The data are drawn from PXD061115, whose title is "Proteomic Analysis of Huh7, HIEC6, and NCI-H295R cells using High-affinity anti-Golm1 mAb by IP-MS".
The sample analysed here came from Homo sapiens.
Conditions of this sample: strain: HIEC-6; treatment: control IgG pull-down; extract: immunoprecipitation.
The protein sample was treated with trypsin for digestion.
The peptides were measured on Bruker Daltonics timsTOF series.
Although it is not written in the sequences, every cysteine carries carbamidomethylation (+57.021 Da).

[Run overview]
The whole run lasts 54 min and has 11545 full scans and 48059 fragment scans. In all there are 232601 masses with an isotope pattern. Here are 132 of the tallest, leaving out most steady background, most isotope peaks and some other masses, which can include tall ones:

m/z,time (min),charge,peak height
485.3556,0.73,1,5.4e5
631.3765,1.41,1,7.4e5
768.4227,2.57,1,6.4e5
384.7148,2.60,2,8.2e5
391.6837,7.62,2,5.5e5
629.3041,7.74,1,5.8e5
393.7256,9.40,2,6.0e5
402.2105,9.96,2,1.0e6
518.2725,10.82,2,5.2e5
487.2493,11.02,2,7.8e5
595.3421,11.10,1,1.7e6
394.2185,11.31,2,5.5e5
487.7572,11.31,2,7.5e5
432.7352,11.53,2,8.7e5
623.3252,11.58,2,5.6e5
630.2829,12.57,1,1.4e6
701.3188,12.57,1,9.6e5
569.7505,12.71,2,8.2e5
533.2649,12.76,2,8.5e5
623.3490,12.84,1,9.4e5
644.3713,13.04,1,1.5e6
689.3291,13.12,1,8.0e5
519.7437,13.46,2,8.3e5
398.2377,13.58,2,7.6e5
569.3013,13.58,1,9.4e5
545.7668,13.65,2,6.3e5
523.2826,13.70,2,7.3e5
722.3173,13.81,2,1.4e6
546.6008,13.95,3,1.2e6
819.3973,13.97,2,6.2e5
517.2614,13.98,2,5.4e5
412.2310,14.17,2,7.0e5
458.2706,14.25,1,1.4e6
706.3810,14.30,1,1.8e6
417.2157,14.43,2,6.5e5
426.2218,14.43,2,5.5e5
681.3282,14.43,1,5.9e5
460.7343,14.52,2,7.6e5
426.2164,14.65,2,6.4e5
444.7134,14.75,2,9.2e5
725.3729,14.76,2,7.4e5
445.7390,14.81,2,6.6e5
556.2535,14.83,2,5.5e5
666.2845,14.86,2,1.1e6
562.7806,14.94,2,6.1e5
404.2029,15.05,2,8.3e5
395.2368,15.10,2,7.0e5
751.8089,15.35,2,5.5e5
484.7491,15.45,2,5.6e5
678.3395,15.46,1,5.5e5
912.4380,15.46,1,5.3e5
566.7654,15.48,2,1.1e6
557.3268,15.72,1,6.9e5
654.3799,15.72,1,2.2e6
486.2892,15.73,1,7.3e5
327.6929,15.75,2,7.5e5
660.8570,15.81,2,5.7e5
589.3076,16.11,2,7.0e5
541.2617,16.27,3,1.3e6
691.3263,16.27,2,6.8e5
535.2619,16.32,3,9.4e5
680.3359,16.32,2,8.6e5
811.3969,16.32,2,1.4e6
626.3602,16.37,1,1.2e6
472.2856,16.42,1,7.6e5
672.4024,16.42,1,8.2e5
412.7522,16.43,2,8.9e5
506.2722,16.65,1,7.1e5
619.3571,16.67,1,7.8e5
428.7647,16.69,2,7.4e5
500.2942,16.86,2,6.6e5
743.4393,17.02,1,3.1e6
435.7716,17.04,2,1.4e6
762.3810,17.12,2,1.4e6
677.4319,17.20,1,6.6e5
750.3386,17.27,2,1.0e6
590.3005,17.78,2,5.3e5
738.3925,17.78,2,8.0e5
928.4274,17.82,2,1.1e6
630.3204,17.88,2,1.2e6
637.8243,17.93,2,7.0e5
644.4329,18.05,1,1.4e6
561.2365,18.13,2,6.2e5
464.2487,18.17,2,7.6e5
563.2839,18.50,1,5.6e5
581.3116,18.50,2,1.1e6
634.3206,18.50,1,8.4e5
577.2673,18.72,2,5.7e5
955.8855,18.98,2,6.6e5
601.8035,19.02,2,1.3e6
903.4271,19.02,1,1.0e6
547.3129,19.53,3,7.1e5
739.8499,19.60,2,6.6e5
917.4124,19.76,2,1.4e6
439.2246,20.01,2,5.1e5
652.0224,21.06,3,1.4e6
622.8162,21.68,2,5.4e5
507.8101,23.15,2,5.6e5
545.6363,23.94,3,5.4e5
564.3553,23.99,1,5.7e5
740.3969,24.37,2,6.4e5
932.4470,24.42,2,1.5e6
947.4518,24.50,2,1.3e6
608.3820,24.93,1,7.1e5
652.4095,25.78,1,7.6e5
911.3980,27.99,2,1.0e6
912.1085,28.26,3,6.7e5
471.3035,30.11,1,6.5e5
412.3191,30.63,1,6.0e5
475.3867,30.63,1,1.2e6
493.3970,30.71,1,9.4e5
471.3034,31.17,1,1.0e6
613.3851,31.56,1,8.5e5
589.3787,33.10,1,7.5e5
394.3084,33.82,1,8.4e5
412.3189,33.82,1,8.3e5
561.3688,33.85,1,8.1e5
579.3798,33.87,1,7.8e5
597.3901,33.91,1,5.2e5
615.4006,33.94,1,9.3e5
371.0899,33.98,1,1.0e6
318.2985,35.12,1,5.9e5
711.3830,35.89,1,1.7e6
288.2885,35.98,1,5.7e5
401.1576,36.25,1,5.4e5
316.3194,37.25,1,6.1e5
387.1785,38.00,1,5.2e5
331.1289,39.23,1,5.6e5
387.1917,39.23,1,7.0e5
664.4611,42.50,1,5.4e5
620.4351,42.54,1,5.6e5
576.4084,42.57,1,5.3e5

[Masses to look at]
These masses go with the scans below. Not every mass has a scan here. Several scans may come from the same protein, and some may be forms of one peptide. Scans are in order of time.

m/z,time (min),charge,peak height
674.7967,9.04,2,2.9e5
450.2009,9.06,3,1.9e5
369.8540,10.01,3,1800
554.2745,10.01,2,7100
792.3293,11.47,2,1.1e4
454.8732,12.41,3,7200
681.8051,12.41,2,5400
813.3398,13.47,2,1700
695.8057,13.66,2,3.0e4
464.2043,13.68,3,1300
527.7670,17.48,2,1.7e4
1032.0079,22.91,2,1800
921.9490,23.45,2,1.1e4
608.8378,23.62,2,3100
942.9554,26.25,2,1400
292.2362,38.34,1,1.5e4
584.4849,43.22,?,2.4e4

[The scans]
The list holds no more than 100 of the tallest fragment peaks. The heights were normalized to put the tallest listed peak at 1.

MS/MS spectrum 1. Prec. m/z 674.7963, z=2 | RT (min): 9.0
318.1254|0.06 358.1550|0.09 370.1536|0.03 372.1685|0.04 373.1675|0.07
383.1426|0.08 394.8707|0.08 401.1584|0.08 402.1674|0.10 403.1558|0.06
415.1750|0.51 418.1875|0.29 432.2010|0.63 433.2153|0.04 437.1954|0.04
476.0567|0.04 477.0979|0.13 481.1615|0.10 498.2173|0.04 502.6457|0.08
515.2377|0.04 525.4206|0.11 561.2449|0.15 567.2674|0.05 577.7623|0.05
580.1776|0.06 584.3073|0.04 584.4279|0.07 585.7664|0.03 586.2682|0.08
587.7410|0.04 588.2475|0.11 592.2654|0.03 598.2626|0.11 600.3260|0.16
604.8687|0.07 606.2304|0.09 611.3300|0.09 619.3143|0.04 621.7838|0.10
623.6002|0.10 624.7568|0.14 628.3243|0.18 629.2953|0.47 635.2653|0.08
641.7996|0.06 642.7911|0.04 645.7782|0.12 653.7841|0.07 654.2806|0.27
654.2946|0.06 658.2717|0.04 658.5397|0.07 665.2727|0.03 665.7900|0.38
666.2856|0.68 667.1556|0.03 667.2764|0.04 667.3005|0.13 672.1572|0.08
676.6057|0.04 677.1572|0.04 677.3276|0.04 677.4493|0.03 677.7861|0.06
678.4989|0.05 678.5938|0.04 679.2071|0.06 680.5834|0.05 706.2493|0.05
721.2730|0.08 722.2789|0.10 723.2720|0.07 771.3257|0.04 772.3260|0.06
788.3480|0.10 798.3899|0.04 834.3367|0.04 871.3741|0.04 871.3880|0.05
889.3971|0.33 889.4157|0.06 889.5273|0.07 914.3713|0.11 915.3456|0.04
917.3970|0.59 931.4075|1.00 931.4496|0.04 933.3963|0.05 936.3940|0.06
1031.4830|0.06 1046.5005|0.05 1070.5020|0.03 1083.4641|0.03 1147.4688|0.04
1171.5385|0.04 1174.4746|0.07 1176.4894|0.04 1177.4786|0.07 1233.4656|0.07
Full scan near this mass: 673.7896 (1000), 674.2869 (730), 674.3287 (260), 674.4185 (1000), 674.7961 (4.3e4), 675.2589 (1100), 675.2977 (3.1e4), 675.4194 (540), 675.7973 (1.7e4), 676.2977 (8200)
Fragment matches: y(3) (432.2010); y(4) (561.2449); y(5) (721.2730); y(7) (931.4075); b(3) (418.1875); b(4) (515.2377); b(5) (628.3243); b(6) (788.3480); b(7) (917.3970); b(9) (1174.4746); b(9)(2+) (587.7410); y(2)-NH3 (318.1254); y(3)-NH3 (415.1750); y(9)-NH3 (1171.5385); y(9)-NH3(2+) (586.2682); b(3)-NH3 (401.1584); b(4)-NH3 (498.2173); b(6)-NH3 (771.3257); a(5) (600.3260); a(7) (889.3971); precursor-H2O(2+) (665.7900); precursor-NH3(2+) (666.2856)
Top hit: CTRPICEPCR
Certainty: 0.99

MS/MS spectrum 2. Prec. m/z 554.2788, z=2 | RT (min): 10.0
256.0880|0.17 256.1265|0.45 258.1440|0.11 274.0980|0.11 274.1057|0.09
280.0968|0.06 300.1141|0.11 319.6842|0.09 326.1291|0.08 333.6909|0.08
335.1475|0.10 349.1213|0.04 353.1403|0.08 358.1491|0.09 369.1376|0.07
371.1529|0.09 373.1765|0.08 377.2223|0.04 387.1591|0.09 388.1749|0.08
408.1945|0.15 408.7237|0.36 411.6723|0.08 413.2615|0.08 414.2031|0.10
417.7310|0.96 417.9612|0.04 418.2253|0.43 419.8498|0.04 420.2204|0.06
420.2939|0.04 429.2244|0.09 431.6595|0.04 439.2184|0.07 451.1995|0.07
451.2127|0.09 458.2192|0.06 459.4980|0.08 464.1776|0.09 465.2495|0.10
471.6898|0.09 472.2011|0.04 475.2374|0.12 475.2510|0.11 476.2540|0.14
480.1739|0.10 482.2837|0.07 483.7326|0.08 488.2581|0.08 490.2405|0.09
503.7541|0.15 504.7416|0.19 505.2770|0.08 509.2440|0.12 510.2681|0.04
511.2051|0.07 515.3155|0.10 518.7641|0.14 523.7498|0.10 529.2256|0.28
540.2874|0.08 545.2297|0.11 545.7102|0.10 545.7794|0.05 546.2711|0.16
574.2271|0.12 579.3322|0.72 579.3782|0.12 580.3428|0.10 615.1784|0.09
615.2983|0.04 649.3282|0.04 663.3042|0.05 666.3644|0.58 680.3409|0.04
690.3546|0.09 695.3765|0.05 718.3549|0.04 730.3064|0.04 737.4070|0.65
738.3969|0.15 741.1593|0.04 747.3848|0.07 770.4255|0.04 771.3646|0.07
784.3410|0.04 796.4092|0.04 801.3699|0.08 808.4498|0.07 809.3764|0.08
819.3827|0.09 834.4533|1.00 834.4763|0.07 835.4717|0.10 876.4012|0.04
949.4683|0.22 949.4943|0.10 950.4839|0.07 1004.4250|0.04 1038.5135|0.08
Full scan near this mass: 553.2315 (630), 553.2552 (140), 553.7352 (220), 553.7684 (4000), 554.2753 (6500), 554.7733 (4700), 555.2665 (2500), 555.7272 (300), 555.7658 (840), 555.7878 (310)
Fragment matches: y(4) (482.2837); y(5) (579.3322); y(6) (666.3644); y(6)(2+) (333.6909); y(7) (737.4070); y(8) (834.4533); y(8)(2+) (417.7310); y(9) (949.4943); y(9)(2+) (475.2510); y(10)(2+) (518.7641); b(3) (274.1057); b(4) (371.1529); b(6) (529.2256); y(4)-NH3 (465.2495); y(8)-H2O(2+) (408.7237); b(3)-H2O (256.0880); b(4)-H2O (353.1403); b(6)-H2O (511.2051); b(10)-H2O(2+) (458.2192); internal-PASPH (490.2405)
Top hit: ASDPASPHIGR
Certainty: 0.99

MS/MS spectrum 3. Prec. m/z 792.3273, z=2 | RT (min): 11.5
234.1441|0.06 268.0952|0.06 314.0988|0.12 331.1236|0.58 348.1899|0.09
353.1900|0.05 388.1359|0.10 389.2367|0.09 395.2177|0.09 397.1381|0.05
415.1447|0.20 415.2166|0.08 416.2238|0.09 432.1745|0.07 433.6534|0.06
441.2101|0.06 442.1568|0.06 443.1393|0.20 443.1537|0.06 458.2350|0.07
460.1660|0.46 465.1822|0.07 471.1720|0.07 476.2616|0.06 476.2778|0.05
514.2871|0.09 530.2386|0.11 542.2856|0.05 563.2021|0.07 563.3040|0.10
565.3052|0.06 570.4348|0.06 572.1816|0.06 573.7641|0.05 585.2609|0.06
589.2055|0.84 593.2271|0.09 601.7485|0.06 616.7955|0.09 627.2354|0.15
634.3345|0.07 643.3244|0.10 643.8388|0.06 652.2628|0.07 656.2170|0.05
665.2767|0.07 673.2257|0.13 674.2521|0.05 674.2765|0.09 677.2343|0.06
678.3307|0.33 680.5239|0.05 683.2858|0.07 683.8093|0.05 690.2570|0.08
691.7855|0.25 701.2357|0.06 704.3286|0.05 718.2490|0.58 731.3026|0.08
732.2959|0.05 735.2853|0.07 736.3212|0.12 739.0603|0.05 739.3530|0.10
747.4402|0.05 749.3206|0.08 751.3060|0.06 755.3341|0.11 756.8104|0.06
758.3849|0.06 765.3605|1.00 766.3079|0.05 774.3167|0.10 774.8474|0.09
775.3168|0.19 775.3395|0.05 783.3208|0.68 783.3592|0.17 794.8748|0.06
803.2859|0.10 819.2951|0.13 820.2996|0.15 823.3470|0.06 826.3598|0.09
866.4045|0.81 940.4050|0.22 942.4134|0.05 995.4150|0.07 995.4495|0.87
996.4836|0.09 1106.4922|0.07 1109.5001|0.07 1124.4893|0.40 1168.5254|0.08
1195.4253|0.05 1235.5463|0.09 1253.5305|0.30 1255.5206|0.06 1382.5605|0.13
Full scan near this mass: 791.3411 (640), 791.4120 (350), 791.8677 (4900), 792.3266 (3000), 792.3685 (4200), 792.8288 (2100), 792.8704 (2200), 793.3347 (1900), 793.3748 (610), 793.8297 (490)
Fragment matches: y(3) (389.2367); y(4) (476.2616); y(5) (563.3040); y(6) (678.3307); y(7) (765.3605); y(8) (866.4045); y(9) (995.4495); y(10) (1124.4893); y(11) (1253.5305); y(12) (1382.5605); y(12)(2+) (691.7855); b(3) (331.1236); b(4) (460.1660); b(5) (589.2055); b(6) (718.2490); b(7) (819.2951); b(11) (1195.4253); y(10)-H2O (1106.4922); y(12)-NH3(2+) (683.2858); b(3)-NH3 (314.0988); b(4)-H2O (442.1568); b(4)-NH3 (443.1393); b(5)-NH3 (572.1816); a(6) (690.2570); precursor-H2O(2+) (783.3208); internal-EEE (388.1359)
Top hit: SNEEEETSDSSLEK
Certainty: 0.99

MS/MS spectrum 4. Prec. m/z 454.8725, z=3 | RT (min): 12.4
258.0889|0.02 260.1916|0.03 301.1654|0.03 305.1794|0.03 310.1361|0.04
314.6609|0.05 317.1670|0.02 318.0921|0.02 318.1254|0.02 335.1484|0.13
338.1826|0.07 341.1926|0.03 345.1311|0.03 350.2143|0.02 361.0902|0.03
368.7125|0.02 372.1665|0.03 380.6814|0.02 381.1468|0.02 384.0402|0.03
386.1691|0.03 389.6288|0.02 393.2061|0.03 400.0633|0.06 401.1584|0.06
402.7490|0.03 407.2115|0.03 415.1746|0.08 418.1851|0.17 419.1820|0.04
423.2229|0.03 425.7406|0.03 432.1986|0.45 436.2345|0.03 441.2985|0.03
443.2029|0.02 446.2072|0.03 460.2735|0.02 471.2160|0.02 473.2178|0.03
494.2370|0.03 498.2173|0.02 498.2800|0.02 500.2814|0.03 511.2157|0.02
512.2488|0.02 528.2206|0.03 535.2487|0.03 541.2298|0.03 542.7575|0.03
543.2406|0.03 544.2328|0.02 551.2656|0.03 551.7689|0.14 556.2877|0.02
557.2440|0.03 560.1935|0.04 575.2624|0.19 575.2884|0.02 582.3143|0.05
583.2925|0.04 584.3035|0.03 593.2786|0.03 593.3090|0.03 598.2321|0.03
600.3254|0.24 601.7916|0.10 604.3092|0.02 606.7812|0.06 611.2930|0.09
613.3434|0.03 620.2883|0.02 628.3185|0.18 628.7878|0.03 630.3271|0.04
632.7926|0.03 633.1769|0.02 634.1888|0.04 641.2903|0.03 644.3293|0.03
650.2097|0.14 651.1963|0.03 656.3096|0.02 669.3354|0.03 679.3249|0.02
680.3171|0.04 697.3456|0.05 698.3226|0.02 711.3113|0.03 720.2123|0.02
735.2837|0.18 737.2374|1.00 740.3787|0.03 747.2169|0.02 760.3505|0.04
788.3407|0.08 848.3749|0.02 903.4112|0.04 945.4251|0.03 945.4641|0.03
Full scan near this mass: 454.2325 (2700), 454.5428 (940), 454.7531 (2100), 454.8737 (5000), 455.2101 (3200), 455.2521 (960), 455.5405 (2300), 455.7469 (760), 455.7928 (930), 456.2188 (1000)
Relative to scan 1, this peptide measures about 14.02 Da heavier. The peaks in common include that scan's b(3), b(5), b(6) and y(3). Moved by the same mass: that scan's y(4) to 575.2624, y(5) to 735.2837, y(7) to 945.4251.
Fragment matches: y(2) (335.1484); y(3) (432.1986); y(4) (575.2624); y(5) (735.2837); y(6) (848.3749); y(7) (945.4251); y(7)(2+) (473.2178); y(8)(2+) (551.2656); y(9)(2+) (601.7916); b(3) (418.1851); b(5) (628.3185); b(5)(2+) (314.6609); b(6) (788.3407); y(2)-NH3 (318.1254); y(3)-NH3 (415.1746); y(4)-H2O (557.2440); y(8)-NH3(2+) (542.7575); y(9)-NH3(2+) (593.2786); b(3)-NH3 (401.1584); b(4)-NH3 (498.2173); b(5)-NH3 (611.2930); b(6)-NH3(2+) (386.1691); a(5) (600.3254)
Top hit: CTRPICE[Methyl]PCR
Certainty: 0.90

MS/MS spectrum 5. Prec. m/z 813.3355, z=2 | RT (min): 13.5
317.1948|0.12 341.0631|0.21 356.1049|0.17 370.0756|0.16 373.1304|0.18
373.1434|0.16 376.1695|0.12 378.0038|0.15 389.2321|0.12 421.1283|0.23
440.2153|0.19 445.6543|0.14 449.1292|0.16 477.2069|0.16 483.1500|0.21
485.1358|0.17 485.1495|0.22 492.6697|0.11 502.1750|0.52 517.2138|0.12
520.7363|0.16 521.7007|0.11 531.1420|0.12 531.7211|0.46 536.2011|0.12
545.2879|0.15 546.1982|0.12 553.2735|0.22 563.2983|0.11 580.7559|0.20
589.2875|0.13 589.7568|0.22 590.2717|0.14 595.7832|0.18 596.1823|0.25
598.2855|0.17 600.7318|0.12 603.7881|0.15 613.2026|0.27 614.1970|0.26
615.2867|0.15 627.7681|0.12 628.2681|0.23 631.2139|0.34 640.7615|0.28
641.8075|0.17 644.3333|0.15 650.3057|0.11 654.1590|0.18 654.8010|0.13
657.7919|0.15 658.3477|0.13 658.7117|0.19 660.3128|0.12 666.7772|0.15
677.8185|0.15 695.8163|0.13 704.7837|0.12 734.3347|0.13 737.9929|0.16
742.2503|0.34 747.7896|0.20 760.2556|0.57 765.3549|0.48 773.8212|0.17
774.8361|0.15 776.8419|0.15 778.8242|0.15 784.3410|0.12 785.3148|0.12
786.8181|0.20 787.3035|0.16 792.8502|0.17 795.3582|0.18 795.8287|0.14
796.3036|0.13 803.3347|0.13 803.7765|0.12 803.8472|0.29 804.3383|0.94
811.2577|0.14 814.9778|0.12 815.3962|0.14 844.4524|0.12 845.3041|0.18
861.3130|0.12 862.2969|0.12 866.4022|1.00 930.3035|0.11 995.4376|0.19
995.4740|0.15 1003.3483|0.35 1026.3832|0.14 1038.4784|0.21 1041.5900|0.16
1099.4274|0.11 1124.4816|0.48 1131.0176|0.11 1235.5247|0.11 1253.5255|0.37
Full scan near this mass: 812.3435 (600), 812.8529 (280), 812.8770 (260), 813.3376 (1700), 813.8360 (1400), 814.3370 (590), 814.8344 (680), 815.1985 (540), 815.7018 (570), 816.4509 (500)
Against scan 3, the neutral mass is about 42.02 Da heavier. The peaks in common include that scan's y(3), y(5), y(7), y(8), y(9), y(10) and y(11). Shifted by that mass: scan 3's b(3) to 373.1304, b(4) to 502.1750, b(5) to 631.2139, b(6) to 760.2556.
Fragment matches: y(3) (389.2321); y(5) (563.2983); y(7) (765.3549); y(8) (866.4022); y(9) (995.4376); y(10) (1124.4816); y(11) (1253.5255); b(3) (373.1304); b(4) (502.1750); b(5) (631.2139); b(6) (760.2556); y(5)-H2O (545.2879); y(6)-H2O (660.3128); y(11)-H2O (1235.5247); b(3)-NH3 (356.1049); b(4)-NH3 (485.1495); b(5)-H2O (613.2026); b(6)-H2O (742.2503)
Top hit: [Acetyl]-SNEEEETSDSSLEK
Certainty: 0.90

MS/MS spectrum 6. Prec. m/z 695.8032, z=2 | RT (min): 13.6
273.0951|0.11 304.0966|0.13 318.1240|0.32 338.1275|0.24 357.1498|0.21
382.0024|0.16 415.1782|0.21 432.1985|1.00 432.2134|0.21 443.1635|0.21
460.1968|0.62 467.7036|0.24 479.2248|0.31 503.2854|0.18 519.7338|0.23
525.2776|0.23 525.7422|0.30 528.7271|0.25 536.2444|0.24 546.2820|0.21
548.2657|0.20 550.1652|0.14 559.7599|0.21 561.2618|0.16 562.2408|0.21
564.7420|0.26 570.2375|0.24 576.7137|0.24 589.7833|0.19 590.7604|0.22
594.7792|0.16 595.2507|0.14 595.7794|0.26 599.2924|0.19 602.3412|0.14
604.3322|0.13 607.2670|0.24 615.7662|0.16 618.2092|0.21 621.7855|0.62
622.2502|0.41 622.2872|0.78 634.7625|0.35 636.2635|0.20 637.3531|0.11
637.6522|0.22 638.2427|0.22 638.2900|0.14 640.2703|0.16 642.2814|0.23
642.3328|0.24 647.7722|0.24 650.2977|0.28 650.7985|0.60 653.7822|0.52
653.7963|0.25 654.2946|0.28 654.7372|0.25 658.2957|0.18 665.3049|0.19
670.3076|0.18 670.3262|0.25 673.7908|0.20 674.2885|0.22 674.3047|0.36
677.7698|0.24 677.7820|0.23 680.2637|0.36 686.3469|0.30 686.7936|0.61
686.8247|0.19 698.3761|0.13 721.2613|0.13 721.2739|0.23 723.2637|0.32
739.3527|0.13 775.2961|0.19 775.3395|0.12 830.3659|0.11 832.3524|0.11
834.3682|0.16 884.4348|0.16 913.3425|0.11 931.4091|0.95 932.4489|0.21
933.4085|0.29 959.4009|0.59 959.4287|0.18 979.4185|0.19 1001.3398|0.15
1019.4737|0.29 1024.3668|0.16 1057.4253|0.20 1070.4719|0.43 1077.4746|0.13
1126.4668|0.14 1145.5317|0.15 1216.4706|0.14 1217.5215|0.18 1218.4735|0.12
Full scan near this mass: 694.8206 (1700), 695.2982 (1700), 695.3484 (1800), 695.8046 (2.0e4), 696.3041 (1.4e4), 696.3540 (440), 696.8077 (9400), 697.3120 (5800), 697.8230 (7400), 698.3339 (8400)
Against scan 1, this peptide measures about 42.01 Da heavier. The peaks in common include scan 1's y(3), y(5) and y(7). Moved by the same mass: that scan's b(3) to 460.1968, b(5) to 670.3262, b(6) to 830.3659, b(7) to 959.4009, b(9) to 1216.4706.
Fragment matches: y(3) (432.1985); y(5) (721.2739); y(6) (834.3682); y(7) (931.4091); y(9)(2+) (594.7792); b(2) (304.0966); b(3) (460.1968); b(5) (670.3262); b(6) (830.3659); b(7) (959.4009); b(8)(2+) (528.7271); b(9) (1216.4706); y(2)-NH3 (318.1240); y(3)-NH3 (415.1782); y(8)-NH3 (1070.4719); b(3)-NH3 (443.1635); b(8)-H2O(2+) (519.7338); a(5) (642.3328); precursor-H2O(2+) (686.7936)
Top hit: [Acetyl]-CTRPICEPCR
Certainty: 0.90

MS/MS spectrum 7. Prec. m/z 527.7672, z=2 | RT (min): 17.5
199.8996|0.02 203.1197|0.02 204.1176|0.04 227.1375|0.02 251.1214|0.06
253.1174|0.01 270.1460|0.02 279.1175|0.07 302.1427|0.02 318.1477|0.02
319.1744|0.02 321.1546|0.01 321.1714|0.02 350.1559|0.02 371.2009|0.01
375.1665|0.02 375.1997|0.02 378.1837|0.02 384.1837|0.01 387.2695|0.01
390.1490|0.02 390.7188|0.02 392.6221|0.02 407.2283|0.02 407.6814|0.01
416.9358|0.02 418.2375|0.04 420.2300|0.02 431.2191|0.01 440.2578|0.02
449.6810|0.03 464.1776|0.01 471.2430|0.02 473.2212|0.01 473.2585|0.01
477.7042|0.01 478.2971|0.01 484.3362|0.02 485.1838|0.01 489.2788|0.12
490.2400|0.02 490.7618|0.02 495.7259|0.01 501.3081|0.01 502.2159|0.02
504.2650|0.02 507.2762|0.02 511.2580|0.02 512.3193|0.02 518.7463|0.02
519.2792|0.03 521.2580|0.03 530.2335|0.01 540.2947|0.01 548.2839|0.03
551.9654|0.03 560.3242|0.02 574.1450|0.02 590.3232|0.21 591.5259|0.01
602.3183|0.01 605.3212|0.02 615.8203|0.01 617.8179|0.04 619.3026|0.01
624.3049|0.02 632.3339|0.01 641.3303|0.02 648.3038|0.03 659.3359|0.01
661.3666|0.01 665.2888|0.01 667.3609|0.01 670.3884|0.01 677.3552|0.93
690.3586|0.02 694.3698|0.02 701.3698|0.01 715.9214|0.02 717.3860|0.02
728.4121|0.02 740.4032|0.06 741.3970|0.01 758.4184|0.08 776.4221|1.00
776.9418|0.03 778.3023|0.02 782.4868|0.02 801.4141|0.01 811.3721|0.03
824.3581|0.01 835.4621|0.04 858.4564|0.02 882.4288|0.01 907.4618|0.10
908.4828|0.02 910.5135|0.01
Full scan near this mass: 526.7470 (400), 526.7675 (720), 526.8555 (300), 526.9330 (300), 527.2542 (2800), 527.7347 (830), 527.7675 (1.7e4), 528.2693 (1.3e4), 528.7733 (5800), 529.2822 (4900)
Fragment matches: y(3) (319.1744); y(4) (418.2375); y(5) (489.2788); y(6) (590.3232); y(7) (677.3552); y(8) (776.4221); y(9) (907.4618); b(2) (279.1175); b(3) (378.1837); y(3)-NH3 (302.1427); y(8)-H2O (758.4184); a(2) (251.1214); internal-MVS (318.1477)
Top hit: FMVSTAVGSR
Certainty: 0.99

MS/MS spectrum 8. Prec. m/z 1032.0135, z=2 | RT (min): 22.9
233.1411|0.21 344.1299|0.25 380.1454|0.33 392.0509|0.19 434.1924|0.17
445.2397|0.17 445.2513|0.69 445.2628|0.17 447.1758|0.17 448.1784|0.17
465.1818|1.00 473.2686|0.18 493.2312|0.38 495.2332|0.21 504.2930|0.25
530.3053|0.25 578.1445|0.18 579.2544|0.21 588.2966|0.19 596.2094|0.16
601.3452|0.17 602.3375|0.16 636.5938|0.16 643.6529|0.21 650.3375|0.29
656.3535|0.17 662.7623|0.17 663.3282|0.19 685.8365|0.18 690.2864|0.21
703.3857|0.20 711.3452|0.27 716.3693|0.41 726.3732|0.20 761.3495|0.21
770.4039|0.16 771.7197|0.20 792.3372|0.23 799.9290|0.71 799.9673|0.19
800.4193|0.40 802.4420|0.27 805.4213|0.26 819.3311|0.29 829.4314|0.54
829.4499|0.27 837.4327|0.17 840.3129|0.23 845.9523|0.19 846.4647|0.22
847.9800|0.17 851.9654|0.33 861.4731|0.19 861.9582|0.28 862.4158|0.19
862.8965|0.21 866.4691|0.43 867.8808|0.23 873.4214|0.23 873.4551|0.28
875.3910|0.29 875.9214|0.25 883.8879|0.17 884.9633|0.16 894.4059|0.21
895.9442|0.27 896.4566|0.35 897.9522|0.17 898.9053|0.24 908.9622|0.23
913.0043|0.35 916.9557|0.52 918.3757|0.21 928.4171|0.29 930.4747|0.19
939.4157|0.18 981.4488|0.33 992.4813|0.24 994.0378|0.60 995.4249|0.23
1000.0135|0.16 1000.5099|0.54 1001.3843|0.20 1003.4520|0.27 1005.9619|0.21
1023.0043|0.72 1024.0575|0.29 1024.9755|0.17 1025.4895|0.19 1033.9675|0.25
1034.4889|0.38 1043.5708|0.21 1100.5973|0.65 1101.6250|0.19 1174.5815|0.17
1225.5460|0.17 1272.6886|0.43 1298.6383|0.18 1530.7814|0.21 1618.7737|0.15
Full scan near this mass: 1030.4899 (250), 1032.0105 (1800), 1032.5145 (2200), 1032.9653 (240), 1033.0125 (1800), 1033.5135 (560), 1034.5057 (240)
Fragment matches: y(4) (445.2513); y(6) (601.3452); y(7) (716.3693); y(8) (829.4499); y(10) (1043.5708); y(11) (1100.5973); y(13) (1272.6886); y(16)(2+) (799.9290); y(17)(2+) (873.4551); y(18)(2+) (916.9557); b(4) (465.1818); b(6) (690.2864); b(16) (1618.7737); y(18)-CH4SO(2+) (884.9633); b(4)-H2O (447.1758); precursor-CH4SO(2+) (1000.0135); precursor-H2O(2+) (1023.0043)
Top hit: MVSM[Oxidation]PQTTAGTILDGVNVGR
Certainty: 0.90
Alternatives: M[Oxidation]VSMPQTTAGTILDGVNVGR, 0.05
The doubt is over which residue is modified.

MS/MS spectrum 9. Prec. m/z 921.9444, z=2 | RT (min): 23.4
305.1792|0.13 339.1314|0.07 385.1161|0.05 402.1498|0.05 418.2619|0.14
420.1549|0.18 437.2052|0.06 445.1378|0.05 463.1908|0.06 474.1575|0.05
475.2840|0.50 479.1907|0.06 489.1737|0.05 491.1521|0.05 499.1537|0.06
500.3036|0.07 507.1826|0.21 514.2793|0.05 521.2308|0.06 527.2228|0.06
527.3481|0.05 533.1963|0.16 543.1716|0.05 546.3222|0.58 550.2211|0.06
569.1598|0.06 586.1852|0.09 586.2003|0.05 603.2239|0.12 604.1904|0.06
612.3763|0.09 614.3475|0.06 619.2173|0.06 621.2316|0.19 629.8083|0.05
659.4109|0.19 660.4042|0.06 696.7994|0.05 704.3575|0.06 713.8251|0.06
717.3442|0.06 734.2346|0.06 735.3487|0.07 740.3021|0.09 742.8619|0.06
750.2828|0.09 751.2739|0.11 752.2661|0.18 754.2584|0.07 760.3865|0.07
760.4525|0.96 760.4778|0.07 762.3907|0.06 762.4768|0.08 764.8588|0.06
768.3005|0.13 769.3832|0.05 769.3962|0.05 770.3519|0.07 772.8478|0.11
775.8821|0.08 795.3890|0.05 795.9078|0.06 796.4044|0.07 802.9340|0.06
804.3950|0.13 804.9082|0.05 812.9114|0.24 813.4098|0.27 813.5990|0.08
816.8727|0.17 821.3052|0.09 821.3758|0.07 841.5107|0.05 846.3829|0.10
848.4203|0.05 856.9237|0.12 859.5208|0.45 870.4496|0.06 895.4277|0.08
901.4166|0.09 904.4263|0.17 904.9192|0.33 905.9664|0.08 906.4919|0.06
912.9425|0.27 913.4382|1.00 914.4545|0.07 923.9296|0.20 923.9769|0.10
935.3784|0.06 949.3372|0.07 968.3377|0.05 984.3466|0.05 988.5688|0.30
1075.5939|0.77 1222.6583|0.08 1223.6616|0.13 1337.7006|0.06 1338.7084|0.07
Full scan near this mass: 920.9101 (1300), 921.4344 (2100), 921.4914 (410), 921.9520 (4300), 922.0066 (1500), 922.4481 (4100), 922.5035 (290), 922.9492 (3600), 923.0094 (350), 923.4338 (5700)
Fragment matches: y(3) (305.1792); y(4) (418.2619); y(5) (475.2840); y(6) (546.3222); y(7) (659.4109); y(8) (760.4525); y(9) (859.5208); y(10) (988.5688); y(11) (1075.5939); y(12) (1222.6583); y(15)(2+) (769.3962); y(16)(2+) (812.9114); b(4) (420.1549); b(5) (507.1826); b(6) (621.2316); b(7) (768.3005); y(9)-H2O (841.5107); y(15)-H2O(2+) (760.3865); y(16)-NH3(2+) (804.3950); b(4)-H2O (402.1498); b(5)-H2O (489.1737); b(6)-H2O (603.2239); b(7)-H2O (750.2828); b(7)-NH3 (751.2739); a(5) (479.1907); a(7) (740.3021); precursor-H2O(2+) (912.9425); precursor-NH3(2+) (913.4382); internal-NSNF (463.1908); y(16)(2+)+i (813.4098)
Top hit: MSSNSNFSEVTLAGLASK
Certainty: 0.99

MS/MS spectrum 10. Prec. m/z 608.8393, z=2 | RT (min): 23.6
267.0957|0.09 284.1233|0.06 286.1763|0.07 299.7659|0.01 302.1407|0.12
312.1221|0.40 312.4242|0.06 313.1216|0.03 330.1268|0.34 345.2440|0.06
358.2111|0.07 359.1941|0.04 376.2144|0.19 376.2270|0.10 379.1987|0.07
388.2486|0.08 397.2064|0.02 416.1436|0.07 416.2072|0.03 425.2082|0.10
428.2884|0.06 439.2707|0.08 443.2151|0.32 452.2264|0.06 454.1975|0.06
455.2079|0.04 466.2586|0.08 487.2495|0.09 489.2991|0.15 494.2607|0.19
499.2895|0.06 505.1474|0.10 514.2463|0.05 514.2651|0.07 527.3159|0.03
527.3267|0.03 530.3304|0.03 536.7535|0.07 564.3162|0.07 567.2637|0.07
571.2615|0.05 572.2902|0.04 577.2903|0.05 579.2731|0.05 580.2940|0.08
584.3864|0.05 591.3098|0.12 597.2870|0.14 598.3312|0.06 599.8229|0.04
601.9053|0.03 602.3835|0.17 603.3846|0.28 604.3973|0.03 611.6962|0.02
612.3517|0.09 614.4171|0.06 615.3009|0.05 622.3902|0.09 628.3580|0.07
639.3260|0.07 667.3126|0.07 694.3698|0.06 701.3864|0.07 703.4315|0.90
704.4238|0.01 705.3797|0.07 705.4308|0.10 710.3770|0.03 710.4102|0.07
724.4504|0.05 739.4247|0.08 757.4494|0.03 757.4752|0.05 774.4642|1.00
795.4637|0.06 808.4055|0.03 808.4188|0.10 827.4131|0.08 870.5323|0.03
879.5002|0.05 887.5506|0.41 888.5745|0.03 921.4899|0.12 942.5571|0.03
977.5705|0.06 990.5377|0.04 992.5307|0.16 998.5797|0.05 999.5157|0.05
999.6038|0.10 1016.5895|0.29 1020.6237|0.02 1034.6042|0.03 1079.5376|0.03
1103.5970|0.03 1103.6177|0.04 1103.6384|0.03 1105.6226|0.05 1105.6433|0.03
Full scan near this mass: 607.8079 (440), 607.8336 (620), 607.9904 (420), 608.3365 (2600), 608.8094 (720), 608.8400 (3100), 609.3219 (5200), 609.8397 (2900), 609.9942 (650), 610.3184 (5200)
Fragment matches: y(3) (376.2144); y(4) (489.2991); y(5) (602.3835); y(6) (703.4315); y(7) (774.4642); y(8) (887.5506); y(9) (1016.5895); y(10) (1103.6177); b(3) (330.1268); b(4) (443.2151); b(5) (514.2463); b(6) (615.3009); y(3)-H2O (358.2111); y(3)-NH3 (359.1941); y(7)-NH3 (757.4494); y(8)-NH3 (870.5323); y(9)-H2O (998.5797); b(6)-H2O (597.2870); b(7)-H2O (710.3770); internal-LAT (286.1763)
Top hit: [Acetyl]-ASELATLIQTK
Certainty: 0.90

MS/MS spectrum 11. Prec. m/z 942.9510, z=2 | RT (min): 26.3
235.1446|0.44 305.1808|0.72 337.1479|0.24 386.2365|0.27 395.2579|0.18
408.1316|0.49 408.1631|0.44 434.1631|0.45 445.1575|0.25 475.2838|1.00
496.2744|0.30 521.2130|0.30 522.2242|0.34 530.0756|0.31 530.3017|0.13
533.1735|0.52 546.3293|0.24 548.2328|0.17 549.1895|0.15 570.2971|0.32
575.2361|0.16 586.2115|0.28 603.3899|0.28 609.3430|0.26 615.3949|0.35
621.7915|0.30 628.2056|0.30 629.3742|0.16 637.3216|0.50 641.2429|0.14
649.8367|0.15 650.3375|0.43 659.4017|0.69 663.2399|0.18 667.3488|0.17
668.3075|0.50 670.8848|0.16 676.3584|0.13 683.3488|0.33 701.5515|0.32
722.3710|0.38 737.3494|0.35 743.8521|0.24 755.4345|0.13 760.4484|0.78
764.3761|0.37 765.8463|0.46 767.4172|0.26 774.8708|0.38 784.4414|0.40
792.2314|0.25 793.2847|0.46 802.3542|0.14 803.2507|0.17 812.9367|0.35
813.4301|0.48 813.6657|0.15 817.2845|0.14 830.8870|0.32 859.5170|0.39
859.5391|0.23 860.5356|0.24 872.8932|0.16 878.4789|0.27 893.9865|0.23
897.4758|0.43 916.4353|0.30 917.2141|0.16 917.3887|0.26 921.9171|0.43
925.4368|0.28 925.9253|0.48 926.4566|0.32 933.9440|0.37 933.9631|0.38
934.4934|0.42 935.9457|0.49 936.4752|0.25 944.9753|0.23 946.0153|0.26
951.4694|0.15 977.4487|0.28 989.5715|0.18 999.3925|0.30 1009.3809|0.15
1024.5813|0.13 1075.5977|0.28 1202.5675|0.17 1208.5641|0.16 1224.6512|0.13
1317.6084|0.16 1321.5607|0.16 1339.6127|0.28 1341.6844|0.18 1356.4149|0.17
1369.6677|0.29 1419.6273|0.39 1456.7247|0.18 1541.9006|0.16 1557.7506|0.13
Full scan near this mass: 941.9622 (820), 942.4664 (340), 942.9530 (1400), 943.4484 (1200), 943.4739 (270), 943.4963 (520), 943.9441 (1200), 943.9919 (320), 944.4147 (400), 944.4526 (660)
Compared with scan 9, the neutral mass is about 42.01 Da heavier. The peaks in common include that scan's y(3), y(5), y(6), y(7), y(8), y(9) and y(11). Moved by the same mass: that scan's b(5) to 549.1895, b(6) to 663.2399.
Fragment matches: y(3) (305.1808); y(5) (475.2838); y(6) (546.3293); y(7) (659.4017); y(8) (760.4484); y(9) (859.5170); y(11) (1075.5977); b(5) (549.1895); b(6) (663.2399); b(7)-NH3 (793.2847); b(12)-H2O (1321.5607); precursor-H2O(2+) (933.9440)
Top hit: [Delta:H(2)C(2)]-M[Oxidation]SSNSNFSEVTLAGLASK
Certainty: 0.85

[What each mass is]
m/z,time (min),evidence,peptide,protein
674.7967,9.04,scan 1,CTRPICEPCR,-
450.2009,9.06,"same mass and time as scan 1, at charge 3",CTRPICEPCR,-
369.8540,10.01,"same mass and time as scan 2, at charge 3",ASDPASPHIGR,SVIL
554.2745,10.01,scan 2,ASDPASPHIGR,SVIL
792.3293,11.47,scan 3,SNEEEETSDSSLEK,SVIL
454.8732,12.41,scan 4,CTRPICE[Methyl]PCR,-
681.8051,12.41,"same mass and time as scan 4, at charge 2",CTRPICE[Methyl]PCR,-
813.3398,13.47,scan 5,[Acetyl]-SNEEEETSDSSLEK,SVIL
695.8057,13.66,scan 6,[Acetyl]-CTRPICEPCR,-
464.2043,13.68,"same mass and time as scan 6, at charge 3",[Acetyl]-CTRPICEPCR,-
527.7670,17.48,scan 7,FMVSTAVGSR,SVIL
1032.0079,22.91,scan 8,MVSM[Oxidation]PQTTAGTILDGVNVGR (site uncertain),SVIL
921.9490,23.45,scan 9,MSSNSNFSEVTLAGLASK,SVIL
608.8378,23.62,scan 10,[Acetyl]-ASELATLIQTK,SVIL
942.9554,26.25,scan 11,[Delta:H(2)C(2)]-M[Oxidation]SSNSNFSEVTLAGLASK,SVIL
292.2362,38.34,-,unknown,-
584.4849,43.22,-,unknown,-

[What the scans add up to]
- Scans 2, 3, 5, 7, 8, 9, 10 and 11: 6 peptides of Supervillin (SVIL, O95425). These scans cover residues 45-69, 1398-1415, 1496-1506, 1715-1734 and 1787-1796 of its 2214 residues.